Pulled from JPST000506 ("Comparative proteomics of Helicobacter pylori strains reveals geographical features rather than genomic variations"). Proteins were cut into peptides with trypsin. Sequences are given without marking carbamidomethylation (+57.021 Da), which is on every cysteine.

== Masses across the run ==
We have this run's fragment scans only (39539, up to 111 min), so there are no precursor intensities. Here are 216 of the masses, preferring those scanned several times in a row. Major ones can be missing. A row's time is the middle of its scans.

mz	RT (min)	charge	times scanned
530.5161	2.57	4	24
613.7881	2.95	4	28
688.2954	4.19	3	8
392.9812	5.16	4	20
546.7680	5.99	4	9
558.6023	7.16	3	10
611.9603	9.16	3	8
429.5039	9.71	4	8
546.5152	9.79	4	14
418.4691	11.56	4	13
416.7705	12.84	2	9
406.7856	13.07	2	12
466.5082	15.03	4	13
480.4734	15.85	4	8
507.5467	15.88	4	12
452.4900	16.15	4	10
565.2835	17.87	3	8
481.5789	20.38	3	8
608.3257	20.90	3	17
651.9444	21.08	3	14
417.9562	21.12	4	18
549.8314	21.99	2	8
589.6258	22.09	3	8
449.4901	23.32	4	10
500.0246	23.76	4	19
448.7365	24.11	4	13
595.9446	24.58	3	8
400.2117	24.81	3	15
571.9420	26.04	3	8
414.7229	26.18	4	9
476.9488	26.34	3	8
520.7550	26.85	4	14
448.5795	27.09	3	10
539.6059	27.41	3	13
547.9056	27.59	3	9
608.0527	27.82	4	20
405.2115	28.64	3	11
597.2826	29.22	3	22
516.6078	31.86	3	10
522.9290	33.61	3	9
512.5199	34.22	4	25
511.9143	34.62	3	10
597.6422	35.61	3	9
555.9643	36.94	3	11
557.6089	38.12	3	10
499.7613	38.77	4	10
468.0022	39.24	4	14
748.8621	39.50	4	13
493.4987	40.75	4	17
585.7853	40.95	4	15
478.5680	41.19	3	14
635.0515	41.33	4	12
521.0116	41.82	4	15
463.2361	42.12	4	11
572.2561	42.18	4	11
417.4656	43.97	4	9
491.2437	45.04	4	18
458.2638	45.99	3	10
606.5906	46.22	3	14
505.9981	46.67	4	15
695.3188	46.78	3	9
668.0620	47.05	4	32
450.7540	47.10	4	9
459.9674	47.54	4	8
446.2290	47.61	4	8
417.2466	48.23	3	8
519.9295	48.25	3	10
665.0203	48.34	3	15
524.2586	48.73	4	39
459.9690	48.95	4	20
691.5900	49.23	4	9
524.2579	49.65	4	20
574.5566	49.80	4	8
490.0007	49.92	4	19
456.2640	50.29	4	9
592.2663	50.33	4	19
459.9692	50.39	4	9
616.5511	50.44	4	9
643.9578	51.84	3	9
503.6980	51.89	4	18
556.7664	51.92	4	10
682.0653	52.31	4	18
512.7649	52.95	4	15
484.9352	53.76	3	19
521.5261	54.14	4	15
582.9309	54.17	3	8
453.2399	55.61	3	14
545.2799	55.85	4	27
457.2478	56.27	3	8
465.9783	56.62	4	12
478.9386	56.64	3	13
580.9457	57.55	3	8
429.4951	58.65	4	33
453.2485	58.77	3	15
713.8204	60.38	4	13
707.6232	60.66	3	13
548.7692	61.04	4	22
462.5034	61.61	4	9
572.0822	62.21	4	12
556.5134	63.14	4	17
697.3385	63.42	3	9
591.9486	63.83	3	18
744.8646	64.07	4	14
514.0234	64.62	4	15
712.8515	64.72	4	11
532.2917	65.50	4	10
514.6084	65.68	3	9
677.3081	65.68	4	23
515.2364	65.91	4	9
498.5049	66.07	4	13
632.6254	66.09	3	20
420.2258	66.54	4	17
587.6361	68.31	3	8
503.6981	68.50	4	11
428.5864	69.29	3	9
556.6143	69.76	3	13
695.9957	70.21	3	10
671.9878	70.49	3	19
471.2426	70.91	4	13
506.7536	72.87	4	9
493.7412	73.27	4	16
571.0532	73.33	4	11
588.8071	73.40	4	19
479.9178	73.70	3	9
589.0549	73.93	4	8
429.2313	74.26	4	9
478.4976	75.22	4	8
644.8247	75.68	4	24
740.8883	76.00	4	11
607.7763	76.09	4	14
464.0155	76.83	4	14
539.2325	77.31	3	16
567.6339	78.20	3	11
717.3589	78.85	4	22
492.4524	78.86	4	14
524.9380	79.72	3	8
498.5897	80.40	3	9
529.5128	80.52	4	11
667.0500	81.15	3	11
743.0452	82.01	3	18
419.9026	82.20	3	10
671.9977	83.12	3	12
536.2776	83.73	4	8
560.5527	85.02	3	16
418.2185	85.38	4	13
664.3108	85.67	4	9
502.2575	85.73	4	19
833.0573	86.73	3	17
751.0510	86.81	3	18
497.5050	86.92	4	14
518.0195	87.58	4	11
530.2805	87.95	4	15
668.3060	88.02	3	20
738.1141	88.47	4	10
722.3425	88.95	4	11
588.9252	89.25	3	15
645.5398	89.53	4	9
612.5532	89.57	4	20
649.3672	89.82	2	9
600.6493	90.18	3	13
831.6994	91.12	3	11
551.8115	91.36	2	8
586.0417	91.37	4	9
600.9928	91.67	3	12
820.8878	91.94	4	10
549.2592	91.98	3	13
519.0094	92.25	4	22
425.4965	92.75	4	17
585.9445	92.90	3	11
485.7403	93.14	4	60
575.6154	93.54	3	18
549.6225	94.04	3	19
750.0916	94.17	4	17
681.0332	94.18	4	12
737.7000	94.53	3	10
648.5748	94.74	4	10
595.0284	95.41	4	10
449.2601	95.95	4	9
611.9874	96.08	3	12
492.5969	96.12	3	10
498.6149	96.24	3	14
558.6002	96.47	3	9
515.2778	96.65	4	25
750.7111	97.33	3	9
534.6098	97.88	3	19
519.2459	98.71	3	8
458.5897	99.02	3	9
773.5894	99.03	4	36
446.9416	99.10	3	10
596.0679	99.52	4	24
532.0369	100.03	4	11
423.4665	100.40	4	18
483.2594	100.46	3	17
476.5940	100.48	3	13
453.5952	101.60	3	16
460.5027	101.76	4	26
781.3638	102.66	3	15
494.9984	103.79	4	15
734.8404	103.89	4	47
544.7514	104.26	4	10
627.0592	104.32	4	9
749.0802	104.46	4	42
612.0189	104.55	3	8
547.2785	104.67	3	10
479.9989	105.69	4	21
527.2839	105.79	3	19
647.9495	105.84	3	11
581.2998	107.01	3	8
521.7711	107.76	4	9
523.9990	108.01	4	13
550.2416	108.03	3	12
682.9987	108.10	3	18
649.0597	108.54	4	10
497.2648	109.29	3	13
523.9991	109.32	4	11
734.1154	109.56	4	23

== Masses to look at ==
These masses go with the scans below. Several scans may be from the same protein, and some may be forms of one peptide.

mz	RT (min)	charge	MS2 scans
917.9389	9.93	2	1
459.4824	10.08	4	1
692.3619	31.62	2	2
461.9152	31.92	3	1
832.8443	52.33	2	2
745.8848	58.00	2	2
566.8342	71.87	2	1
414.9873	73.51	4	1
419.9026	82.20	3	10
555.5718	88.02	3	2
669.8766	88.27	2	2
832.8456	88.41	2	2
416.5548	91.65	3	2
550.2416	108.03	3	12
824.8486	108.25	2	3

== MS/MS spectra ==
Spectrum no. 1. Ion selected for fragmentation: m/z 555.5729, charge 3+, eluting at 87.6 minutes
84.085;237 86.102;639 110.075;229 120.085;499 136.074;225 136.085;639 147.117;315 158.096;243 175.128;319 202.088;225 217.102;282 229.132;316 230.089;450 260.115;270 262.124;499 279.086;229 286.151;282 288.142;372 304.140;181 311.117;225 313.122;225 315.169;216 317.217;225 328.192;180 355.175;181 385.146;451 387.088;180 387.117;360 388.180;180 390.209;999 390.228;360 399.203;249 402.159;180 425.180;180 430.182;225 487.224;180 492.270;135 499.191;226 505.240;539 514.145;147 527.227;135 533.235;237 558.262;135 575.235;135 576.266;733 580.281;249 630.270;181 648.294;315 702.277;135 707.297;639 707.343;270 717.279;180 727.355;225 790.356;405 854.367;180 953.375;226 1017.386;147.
Peptide call: EGFNSIYM[Oxidation]MADSGAR
Conf.: high, 85%
Could also be: something unlisted, very low, 15%
From: Bifunctional DNA-directed RNA polymerase subunit beta-beta' (rpoBC, O25806)
Explained peaks: y4 390.209, y6 576.266, y7 707.297, y5 505.240, y8-CH4SO 790.356, y2-NH3 229.132, b6 648.294, y3-NH3 286.151, y1-NH3 158.096, imm(Y) 136.074, b4-H2O 430.182, NSI internal 315.169, b6-H2O 630.270, y5-H2O 487.224, y8 854.367, y9 1017.386, y6-H2O 558.262

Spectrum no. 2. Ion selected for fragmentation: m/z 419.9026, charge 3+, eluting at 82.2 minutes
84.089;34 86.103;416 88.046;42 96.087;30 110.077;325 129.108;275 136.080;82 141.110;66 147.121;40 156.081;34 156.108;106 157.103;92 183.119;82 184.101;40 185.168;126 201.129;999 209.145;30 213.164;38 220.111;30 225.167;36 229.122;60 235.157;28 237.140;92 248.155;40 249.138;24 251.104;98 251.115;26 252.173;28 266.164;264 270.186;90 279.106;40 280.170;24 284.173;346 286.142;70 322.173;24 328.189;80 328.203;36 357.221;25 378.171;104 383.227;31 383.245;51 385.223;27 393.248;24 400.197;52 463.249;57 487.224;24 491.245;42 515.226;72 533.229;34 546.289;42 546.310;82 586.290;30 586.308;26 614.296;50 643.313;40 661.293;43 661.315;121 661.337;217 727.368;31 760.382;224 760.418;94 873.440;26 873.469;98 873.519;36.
Peptide call: DIGVLVDYVHK
Conf.: very high, 99%
From: Bifunctional DNA-directed RNA polymerase subunit beta-beta' (rpoBC, O25806)
Explained peaks: a2 201.129, y2 284.173, y2-H2O 266.164, y5 661.337, VDY internal 378.171, y6 760.418, IGV internal 270.186, y4 546.310, imm(Y) 136.080, LVD internal 328.189, DYVH internal 515.226, b3 286.142, b2 229.122, YVH internal 400.197, y3 383.245, y5-H2O 643.313, y5-H2O++ 322.173

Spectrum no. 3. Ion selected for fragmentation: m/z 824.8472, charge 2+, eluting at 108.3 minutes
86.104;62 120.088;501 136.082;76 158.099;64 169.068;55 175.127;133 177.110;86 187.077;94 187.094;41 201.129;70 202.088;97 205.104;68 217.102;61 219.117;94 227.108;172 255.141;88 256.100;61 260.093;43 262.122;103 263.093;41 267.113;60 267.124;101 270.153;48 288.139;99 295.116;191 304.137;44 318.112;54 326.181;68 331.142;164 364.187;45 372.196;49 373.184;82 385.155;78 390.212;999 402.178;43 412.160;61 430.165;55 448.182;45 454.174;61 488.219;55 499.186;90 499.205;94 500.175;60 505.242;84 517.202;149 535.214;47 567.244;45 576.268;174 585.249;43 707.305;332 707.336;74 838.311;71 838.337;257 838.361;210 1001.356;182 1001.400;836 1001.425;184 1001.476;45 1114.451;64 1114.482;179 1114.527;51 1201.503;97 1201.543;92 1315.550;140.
Relative to scan 1, the neutral mass is about 16.02 Da lighter. Recurring here: scan 1's y4, y5, y6 and y7. Shifted by that mass: scan 1's y8 to 838.361.
Peptide call: EGFNSIYMMADSGAR
Conf.: very high, 99%
From: Bifunctional DNA-directed RNA polymerase subunit beta-beta' (rpoBC, O25806)
Explained peaks: y4 390.212, y7 707.305, y8 838.361, y9 1001.425, y10 1114.482, y6 576.268, b5-H2O 517.202, y12 1315.550, b2 187.077, y11 1201.543, y5 505.242, y4-NH3 373.184, b4-H2O 430.165, y5-NH3 488.219, MAD internal 318.112, y4-H2O 372.196, b5 535.214, SIY internal 364.187, b4 448.182, DSG internal 260.093

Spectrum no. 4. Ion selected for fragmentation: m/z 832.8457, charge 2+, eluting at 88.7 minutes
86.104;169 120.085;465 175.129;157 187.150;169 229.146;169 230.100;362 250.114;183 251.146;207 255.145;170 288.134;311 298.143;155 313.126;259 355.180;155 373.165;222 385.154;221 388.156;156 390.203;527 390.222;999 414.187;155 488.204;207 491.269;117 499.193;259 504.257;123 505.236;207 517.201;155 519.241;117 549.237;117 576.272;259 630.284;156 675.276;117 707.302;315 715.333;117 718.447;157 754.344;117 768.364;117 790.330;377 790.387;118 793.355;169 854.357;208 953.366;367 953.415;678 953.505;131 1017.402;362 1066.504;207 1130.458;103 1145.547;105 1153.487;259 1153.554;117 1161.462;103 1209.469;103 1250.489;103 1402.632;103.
The same neutral mass as scan 1, at another charge. The peaks in common include that scan's y4, y5, y6, y7, y8 and y9.
Peptide call: EGFNSIYM[Oxidation]MADSGAR
Conf.: high, 90%
Could also be: EGFNSIYMM[Oxidation]ADSGAR, very low, 5%
These differ only in where the modification sits.
From: Bifunctional DNA-directed RNA polymerase subunit beta-beta' (rpoBC, O25806)
Explained peaks for the leading candidate: y9-CH4SO 953.415, y4 390.203, y9 1017.402, y7 707.302, y6 576.272, y8 854.357, y5-NH3 488.204, y5 505.236, y10-CH4SO 1066.504, b7-H2O 793.355, b6-H2O 630.284, b5-H2O 517.201, y14++ 768.364, y10 1130.458

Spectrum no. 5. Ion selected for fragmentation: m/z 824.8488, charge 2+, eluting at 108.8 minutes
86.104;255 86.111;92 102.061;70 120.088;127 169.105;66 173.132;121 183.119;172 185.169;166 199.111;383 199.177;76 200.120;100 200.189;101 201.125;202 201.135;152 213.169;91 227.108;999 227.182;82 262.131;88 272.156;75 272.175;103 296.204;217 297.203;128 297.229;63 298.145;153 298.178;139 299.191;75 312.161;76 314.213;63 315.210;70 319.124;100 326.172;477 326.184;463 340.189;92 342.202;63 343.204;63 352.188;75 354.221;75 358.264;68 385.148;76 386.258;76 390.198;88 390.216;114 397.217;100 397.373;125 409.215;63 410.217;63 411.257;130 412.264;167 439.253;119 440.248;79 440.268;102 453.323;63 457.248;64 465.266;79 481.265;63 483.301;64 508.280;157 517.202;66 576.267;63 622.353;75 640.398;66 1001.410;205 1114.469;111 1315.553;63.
Same precursor as scan 3. The peaks in common include that scan's y4, y6, y9, y10 and y12.
Peptide call: EGFNSIYMMADSGAR
Conf.: high, 90%
From: Bifunctional DNA-directed RNA polymerase subunit beta-beta' (rpoBC, O25806)
Explained peaks: y9 1001.410, y4 390.216, y10 1114.469, b5-H2O 517.202, y6 576.267, y12 1315.553

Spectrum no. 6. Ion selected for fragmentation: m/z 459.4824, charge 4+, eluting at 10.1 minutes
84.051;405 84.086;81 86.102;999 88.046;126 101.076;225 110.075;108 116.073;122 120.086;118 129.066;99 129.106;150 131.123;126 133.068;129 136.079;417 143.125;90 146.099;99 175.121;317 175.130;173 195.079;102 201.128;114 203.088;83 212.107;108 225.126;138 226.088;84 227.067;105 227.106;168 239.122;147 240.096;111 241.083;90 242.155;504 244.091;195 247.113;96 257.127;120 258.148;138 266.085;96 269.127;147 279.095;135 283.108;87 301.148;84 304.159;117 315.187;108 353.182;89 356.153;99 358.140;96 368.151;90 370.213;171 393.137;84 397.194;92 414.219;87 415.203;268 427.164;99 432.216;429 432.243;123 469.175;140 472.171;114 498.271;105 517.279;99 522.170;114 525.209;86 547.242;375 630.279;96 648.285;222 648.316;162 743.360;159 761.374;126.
Peptide call: IQQQYDQGLLTDQER
Conf.: very high, 99%
From: Bifunctional DNA-directed RNA polymerase subunit beta-beta' (rpoBC, O25806)
Explained peaks: b2 242.155, y3 432.216, y4 547.242, y1 175.121, y3-NH3 415.203, y5 648.285, b3 370.213, y6-H2O 743.360, b2-NH3 225.126, y6 761.374, y2 304.159, b4 498.271, y5-H2O 630.279, b3-NH3 353.182, y3-H2O 414.219

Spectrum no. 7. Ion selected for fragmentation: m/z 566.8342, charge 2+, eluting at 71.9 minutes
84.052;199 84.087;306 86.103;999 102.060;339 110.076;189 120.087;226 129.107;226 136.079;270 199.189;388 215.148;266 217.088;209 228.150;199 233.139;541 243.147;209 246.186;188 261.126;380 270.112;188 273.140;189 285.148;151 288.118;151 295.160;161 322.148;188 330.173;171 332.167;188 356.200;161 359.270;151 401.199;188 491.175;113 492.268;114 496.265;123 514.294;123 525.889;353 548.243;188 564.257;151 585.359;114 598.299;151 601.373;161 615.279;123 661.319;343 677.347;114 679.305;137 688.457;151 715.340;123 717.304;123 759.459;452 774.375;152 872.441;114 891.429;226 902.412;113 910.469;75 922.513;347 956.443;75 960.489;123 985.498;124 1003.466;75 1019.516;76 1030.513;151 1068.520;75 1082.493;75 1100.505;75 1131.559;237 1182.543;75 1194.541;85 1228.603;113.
Peptide call: IPYASELLVK
Conf.: very high, 99%
From: Bifunctional DNA-directed RNA polymerase subunit beta-beta' (rpoBC, O25806)
Explained peaks: y7 759.459, y8 922.513, b6 661.319, y2 246.186, b3-H2O 356.200, y5 601.373, b7 774.375, y3 359.270

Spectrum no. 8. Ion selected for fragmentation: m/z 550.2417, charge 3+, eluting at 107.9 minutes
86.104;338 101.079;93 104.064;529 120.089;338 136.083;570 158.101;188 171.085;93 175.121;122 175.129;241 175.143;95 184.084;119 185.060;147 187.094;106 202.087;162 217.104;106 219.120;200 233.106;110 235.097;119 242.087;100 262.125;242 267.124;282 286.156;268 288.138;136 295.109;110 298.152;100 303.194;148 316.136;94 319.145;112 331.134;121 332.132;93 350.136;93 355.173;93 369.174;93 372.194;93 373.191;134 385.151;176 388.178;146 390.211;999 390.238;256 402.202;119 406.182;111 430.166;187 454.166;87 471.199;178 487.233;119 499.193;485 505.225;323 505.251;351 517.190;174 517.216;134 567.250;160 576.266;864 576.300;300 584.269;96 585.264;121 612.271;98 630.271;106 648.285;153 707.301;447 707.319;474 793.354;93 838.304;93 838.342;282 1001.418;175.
The same neutral mass as scan 5, at another charge. Shared peaks include scan 5's y4, y6 and y9.
Peptide call: EGFNSIYMMADSGAR
Conf.: very high, 99%
From: Bifunctional DNA-directed RNA polymerase subunit beta-beta' (rpoBC, O25806)
Explained peaks: y4 390.211, y6 576.266, y7 707.319, y5 505.225, y8 838.342, y3-NH3 286.156, b4-H2O 430.166, y9 1001.418, b6 648.285, y4-NH3 373.191, b5-H2O 517.216, y1 175.121, y5-H2O 487.233, y4-NH3++ 187.094, b6-H2O 630.271, b3-H2O 316.136, y4-H2O 372.194, b7-H2O 793.354

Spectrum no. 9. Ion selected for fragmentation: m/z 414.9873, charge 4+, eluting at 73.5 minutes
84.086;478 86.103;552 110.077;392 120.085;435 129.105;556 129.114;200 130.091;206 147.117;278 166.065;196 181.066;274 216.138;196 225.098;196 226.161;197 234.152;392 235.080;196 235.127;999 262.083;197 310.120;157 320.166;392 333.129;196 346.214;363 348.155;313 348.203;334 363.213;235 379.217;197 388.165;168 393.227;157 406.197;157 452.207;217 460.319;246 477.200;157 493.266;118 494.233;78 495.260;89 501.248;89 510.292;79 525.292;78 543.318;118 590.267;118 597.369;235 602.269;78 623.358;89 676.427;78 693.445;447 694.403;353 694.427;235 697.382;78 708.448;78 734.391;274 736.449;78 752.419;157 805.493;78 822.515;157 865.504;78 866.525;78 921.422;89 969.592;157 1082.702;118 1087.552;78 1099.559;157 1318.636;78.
Peptide call: NM[Oxidation]ALELFKPHLLSK
Conf.: very high, 99%
From: Bifunctional DNA-directed RNA polymerase subunit beta-beta' (rpoBC, O25806)
Explained peaks: y1-H2O 129.105, y2 234.152, PHL internal 348.203, y1 147.117, y4 460.319, KPH internal 363.213, y5 597.369, y6 694.427, y1-NH3 130.091, b2 262.083, y2-H2O 216.138, b3 333.129, y7 822.515, y8 969.592, y9 1082.702, FKPH internal 510.292, y6-H2O 676.427, y7-NH3 805.493

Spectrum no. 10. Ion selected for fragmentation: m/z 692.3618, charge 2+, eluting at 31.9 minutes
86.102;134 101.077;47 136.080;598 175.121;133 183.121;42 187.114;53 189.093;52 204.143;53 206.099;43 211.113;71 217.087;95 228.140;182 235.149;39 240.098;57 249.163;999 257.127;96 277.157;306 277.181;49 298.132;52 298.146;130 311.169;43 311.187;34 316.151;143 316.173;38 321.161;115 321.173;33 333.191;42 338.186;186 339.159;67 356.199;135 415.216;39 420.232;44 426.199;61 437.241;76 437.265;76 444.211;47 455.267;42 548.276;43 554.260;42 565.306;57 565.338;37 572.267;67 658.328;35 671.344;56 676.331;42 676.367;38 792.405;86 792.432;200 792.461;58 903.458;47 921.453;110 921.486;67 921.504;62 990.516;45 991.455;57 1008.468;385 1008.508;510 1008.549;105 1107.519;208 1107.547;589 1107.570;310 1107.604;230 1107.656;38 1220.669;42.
Peptide call: YIVSEVQQVYR
Conf.: very high, 99%
From: Bifunctional DNA-directed RNA polymerase subunit beta-beta' (rpoBC, O25806)
Explained peaks: a2 249.163, a1 136.080, y8 1008.508, y9 1107.570, b2 277.157, y6 792.432, y2 338.186, VSE internal 316.151, VQQ internal 356.199, y1 175.121, y2-NH3 321.161, QQ internal 257.127, y3 437.241, y7 921.486, y4 565.306, y8-NH3 991.455, SEVQ internal 444.211, y7-H2O 903.458, y8-H2O 990.516, y3-NH3 420.232, y4-NH3 548.276, VQQV internal 455.267, y5-NH3 676.331, y10 1220.669, VSEV internal 415.216

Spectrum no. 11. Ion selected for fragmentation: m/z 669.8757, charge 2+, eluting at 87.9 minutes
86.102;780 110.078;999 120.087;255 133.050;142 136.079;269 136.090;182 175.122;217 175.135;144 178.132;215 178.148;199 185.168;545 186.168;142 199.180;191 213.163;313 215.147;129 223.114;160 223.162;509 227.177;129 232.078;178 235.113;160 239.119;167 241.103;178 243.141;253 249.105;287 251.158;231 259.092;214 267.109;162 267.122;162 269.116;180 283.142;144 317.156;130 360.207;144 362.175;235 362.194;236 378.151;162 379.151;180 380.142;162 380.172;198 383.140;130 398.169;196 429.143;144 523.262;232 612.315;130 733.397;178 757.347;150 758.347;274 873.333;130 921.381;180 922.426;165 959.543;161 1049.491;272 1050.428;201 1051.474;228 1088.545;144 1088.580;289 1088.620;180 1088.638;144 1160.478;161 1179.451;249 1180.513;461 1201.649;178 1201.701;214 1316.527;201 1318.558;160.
Peptide call: HIEIIVSQMLR
Conf.: high, 90%
From: Bifunctional DNA-directed RNA polymerase subunit beta-beta' (rpoBC, O25806)
Explained peaks: a2 223.162, b3-H2O 362.175, b2 251.158, y1 175.122, y10 1201.701, y9 1088.620, y6 733.397, y8 959.543

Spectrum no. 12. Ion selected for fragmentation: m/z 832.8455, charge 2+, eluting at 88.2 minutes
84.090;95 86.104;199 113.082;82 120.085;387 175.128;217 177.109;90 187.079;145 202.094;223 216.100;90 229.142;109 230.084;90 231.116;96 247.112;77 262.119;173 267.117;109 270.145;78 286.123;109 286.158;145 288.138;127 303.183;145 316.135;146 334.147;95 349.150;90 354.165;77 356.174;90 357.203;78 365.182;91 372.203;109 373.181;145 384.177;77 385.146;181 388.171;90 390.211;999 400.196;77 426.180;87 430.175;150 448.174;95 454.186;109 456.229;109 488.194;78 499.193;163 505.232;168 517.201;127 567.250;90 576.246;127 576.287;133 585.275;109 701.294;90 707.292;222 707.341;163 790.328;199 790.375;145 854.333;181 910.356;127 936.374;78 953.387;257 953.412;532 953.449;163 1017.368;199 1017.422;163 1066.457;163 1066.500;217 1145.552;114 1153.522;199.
Same precursor as scan 4. Recurring here: scan 4's y4, y5, y7 and y9.
Peptide call: EGFNSIYM[Oxidation]MADSGAR
Conf.: high, 90%
Could also be: EGFNSIYMM[Oxidation]ADSGAR, very low, 10%
These differ only in where the modification sits.
From: Bifunctional DNA-directed RNA polymerase subunit beta-beta' (rpoBC, O25806)
Explained peaks for the leading candidate: y4 390.211, y9-CH4SO 953.412, y7 707.292, y10-CH4SO 1066.500, y11-CH4SO 1153.522, y8 854.333, y5 505.232, y9 1017.422, b4-H2O 430.175, b3-H2O 316.135, y3-NH3 286.158, y3 303.183, b2 187.079, y4-NH3 373.181, y6 576.287, b5-H2O 517.201, y4-H2O 372.203, b3 334.147, b4 448.174, SGA internal 216.100, FNS internal 349.150, y5-NH3 488.194, y7++ 354.165

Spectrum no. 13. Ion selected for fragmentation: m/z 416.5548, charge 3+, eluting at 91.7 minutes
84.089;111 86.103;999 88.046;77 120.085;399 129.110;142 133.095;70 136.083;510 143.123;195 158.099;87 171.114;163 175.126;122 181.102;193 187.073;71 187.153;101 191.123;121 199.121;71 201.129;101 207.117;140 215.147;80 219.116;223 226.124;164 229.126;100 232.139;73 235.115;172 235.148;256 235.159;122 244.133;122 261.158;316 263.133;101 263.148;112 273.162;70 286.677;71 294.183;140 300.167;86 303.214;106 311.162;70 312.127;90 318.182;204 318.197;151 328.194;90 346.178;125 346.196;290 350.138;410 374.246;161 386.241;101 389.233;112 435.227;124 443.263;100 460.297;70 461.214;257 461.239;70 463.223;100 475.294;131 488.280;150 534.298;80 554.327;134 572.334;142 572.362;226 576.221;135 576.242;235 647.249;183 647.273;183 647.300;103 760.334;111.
Peptide call: GLFAVIADDNGR
Conf.: very high, 99%
From: Bifunctional DNA-directed RNA polymerase subunit beta-beta' (rpoBC, O25806)
Explained peaks: y4 461.214, y5 576.242, b3 318.182, a2 143.123, y6 647.273, b2 171.114, b5 488.280, imm(R) 129.110, y3 346.178, b4 389.233, y7 760.334, b3-H2O 300.167, y2 232.139, a5 460.297

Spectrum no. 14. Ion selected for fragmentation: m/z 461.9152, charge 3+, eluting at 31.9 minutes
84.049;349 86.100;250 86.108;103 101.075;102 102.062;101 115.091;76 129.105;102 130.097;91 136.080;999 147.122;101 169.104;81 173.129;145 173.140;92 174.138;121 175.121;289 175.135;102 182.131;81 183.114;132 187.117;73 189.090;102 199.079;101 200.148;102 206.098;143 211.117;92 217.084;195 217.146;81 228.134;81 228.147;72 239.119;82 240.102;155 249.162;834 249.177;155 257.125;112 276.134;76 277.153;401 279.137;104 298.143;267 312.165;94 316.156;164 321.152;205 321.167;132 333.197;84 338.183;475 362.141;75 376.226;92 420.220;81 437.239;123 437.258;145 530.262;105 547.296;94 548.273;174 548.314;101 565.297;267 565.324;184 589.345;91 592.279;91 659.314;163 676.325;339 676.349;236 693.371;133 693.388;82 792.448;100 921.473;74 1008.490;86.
Same neutral mass as scan 10, in a different charge state and at about the same time. The peaks in common include that scan's b2, y1, y2, y4, y6, y7 and y8.
Peptide call: YIVSEVQQVYR
Conf.: very high, 99%
From: Bifunctional DNA-directed RNA polymerase subunit beta-beta' (rpoBC, O25806)
Explained peaks: a1 136.080, a2 249.162, y2 338.183, b2 277.153, y1 175.121, VSE-H2O internal 298.143, y4 565.297, y5-NH3 676.349, y2-NH3 321.152, SE internal 217.084, y4-NH3 548.273, VSE internal 316.156, y3 437.258, y5 693.371, QQ internal 257.125, SE-CO internal 189.090, y6 792.448, y4-H2O 547.296, b3 376.226, b5 592.279, y8 1008.490, VQ internal 228.134, y3-NH3 420.220, y7 921.473

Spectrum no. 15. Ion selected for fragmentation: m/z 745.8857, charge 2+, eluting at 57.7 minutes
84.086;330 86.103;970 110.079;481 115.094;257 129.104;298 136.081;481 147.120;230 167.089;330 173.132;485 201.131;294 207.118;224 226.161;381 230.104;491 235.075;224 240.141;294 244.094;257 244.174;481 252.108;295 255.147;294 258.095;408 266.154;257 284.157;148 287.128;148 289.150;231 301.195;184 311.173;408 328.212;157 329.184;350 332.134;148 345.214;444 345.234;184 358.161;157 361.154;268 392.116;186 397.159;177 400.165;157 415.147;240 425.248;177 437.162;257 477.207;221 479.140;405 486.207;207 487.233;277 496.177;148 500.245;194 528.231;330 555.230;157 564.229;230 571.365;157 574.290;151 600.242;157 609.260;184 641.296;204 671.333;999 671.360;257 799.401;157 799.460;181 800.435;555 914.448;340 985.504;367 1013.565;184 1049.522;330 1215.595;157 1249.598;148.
Peptide call: AGISISM[Oxidation]EDIITPK
Conf.: high, 90%
From: Bifunctional DNA-directed RNA polymerase subunit beta-beta' (rpoBC, O25806)
Explained peaks: y2 244.174, y3 345.214, b4-H2O 311.173, b4 329.184, y9 1049.522, y1-H2O 129.104, y5 571.365, y11 1249.598

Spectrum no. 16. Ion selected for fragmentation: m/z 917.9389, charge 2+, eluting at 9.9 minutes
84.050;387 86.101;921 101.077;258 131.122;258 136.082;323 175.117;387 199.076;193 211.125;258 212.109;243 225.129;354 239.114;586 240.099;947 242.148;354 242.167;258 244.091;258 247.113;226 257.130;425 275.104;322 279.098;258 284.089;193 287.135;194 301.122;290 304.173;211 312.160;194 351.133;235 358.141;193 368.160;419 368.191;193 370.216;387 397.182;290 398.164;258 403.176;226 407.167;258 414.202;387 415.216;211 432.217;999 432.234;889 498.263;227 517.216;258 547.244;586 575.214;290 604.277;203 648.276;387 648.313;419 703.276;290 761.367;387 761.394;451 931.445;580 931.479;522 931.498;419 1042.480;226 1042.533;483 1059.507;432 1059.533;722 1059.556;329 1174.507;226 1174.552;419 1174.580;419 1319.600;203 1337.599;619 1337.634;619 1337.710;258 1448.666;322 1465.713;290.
The same neutral mass as scan 6, in a different charge state and at about the same time. Shared peaks include scan 6's b2, b3, b4, y1, y3, y4 and y6.
Peptide call: IQQQYDQGLLTDQER
Conf.: very high, 99%
From: Bifunctional DNA-directed RNA polymerase subunit beta-beta' (rpoBC, O25806)
Explained peaks: y3 432.217, y9 1059.533, y11 1337.634, y4 547.244, y8 931.479, y9-NH3 1042.533, y5 648.313, y10 1174.580, y1 175.117, b3 370.216, y3-H2O 414.202, y6 761.367, b2-NH3 225.129, b2 242.148, y12-NH3 1448.666, y12 1465.713, b4 498.263, y2 304.173, y11-H2O 1319.600, y2-NH3 287.135

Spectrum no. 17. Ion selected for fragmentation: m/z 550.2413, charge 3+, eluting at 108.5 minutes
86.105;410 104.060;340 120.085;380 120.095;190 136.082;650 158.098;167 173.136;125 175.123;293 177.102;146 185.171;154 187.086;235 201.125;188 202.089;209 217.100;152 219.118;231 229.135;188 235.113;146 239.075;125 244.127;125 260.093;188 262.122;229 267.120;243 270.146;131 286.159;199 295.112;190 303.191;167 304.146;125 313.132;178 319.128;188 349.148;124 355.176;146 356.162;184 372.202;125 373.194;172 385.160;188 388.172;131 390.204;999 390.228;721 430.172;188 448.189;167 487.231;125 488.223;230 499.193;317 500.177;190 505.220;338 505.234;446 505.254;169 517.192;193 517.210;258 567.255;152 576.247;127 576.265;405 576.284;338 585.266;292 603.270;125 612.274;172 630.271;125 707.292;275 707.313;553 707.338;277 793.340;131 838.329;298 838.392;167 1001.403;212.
The same precursor as scan 8. Shared peaks include that scan's y1, y4, y5, y6, y7, y8 and y9.
Peptide call: EGFNSIYMMADSGAR
Conf.: very high, 99%
From: Bifunctional DNA-directed RNA polymerase subunit beta-beta' (rpoBC, O25806)
Explained peaks: y4 390.204, y7 707.313, y5 505.234, y6 576.265, y8 838.329, y1 175.123, b5-H2O 517.210, y5-NH3 488.223, y9 1001.403, y3-NH3 286.159, y2-NH3 229.135, b4-H2O 430.172, y4-NH3 373.194, y1-NH3 158.098, b4 448.189, b7-H2O 793.340, y4-H2O 372.202, y5-H2O 487.231, b6-H2O 630.271, FNS internal 349.148

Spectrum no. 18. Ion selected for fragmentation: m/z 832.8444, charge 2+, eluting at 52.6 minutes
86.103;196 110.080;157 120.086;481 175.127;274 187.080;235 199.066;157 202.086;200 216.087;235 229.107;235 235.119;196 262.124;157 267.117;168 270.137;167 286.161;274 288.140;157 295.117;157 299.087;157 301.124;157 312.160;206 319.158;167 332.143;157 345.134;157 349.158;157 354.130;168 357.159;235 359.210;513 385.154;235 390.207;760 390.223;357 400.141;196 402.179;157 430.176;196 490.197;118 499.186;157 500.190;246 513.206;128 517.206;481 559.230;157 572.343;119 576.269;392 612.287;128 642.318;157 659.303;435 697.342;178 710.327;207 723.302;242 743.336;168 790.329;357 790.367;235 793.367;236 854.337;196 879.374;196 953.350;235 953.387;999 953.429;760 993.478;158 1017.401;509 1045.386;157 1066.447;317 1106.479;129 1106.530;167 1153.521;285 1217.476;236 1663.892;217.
Same precursor as scan 12, but 36 min earlier. A modification may sit on another residue here, which would move the fragments between the two sites. Shared peaks include that scan's y4, y8 and y9.
Peptide call: EGFNSIYMM[Oxidation]ADSGAR
Conf.: high, 85%
Could also be: something unlisted, very low, 15%
From: Bifunctional DNA-directed RNA polymerase subunit beta-beta' (rpoBC, O25806)
Explained peaks: y4 390.207, y9 1017.401, b5-H2O 517.206, y7-CH4SO 659.303, y6 576.269, y11-CH4SO 1153.521, y7 723.302, y8 854.337

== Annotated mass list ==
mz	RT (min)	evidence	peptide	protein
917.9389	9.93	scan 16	IQQQYDQGLLTDQER	rpoBC
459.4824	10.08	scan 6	IQQQYDQGLLTDQER	rpoBC
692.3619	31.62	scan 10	YIVSEVQQVYR	rpoBC
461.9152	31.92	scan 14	YIVSEVQQVYR	rpoBC
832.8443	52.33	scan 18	EGFNSIYMM[Oxidation]ADSGAR	rpoBC
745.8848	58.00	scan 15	AGISISM[Oxidation]EDIITPK	rpoBC
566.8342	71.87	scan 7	IPYASELLVK	rpoBC
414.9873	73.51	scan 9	NM[Oxidation]ALELFKPHLLSK	rpoBC
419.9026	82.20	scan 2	DIGVLVDYVHK	rpoBC
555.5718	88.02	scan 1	EGFNSIYM[Oxidation]MADSGAR	rpoBC
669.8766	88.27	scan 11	HIEIIVSQMLR	rpoBC
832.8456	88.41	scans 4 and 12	EGFNSIYM[Oxidation]MADSGAR (site uncertain)	rpoBC
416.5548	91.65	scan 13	GLFAVIADDNGR	rpoBC
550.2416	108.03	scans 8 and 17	EGFNSIYMMADSGAR	rpoBC
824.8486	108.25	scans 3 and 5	EGFNSIYMMADSGAR	rpoBC

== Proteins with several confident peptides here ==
- Scans 1, 2, 3, 4, 5, 6, 7, 8, 9, 10, 11, 12, 13, 14, 15, 16, 17 and 18: 9 peptides of Bifunctional DNA-directed RNA polymerase subunit beta-beta' (rpoBC, O25806). These scans cover residues 1760-1773, 1976-1986, 2011-2024, 2040-2054, 2082-2096, 2439-2448, 2491-2502, 2742-2752 and 2762-2772 of its 2890 residues.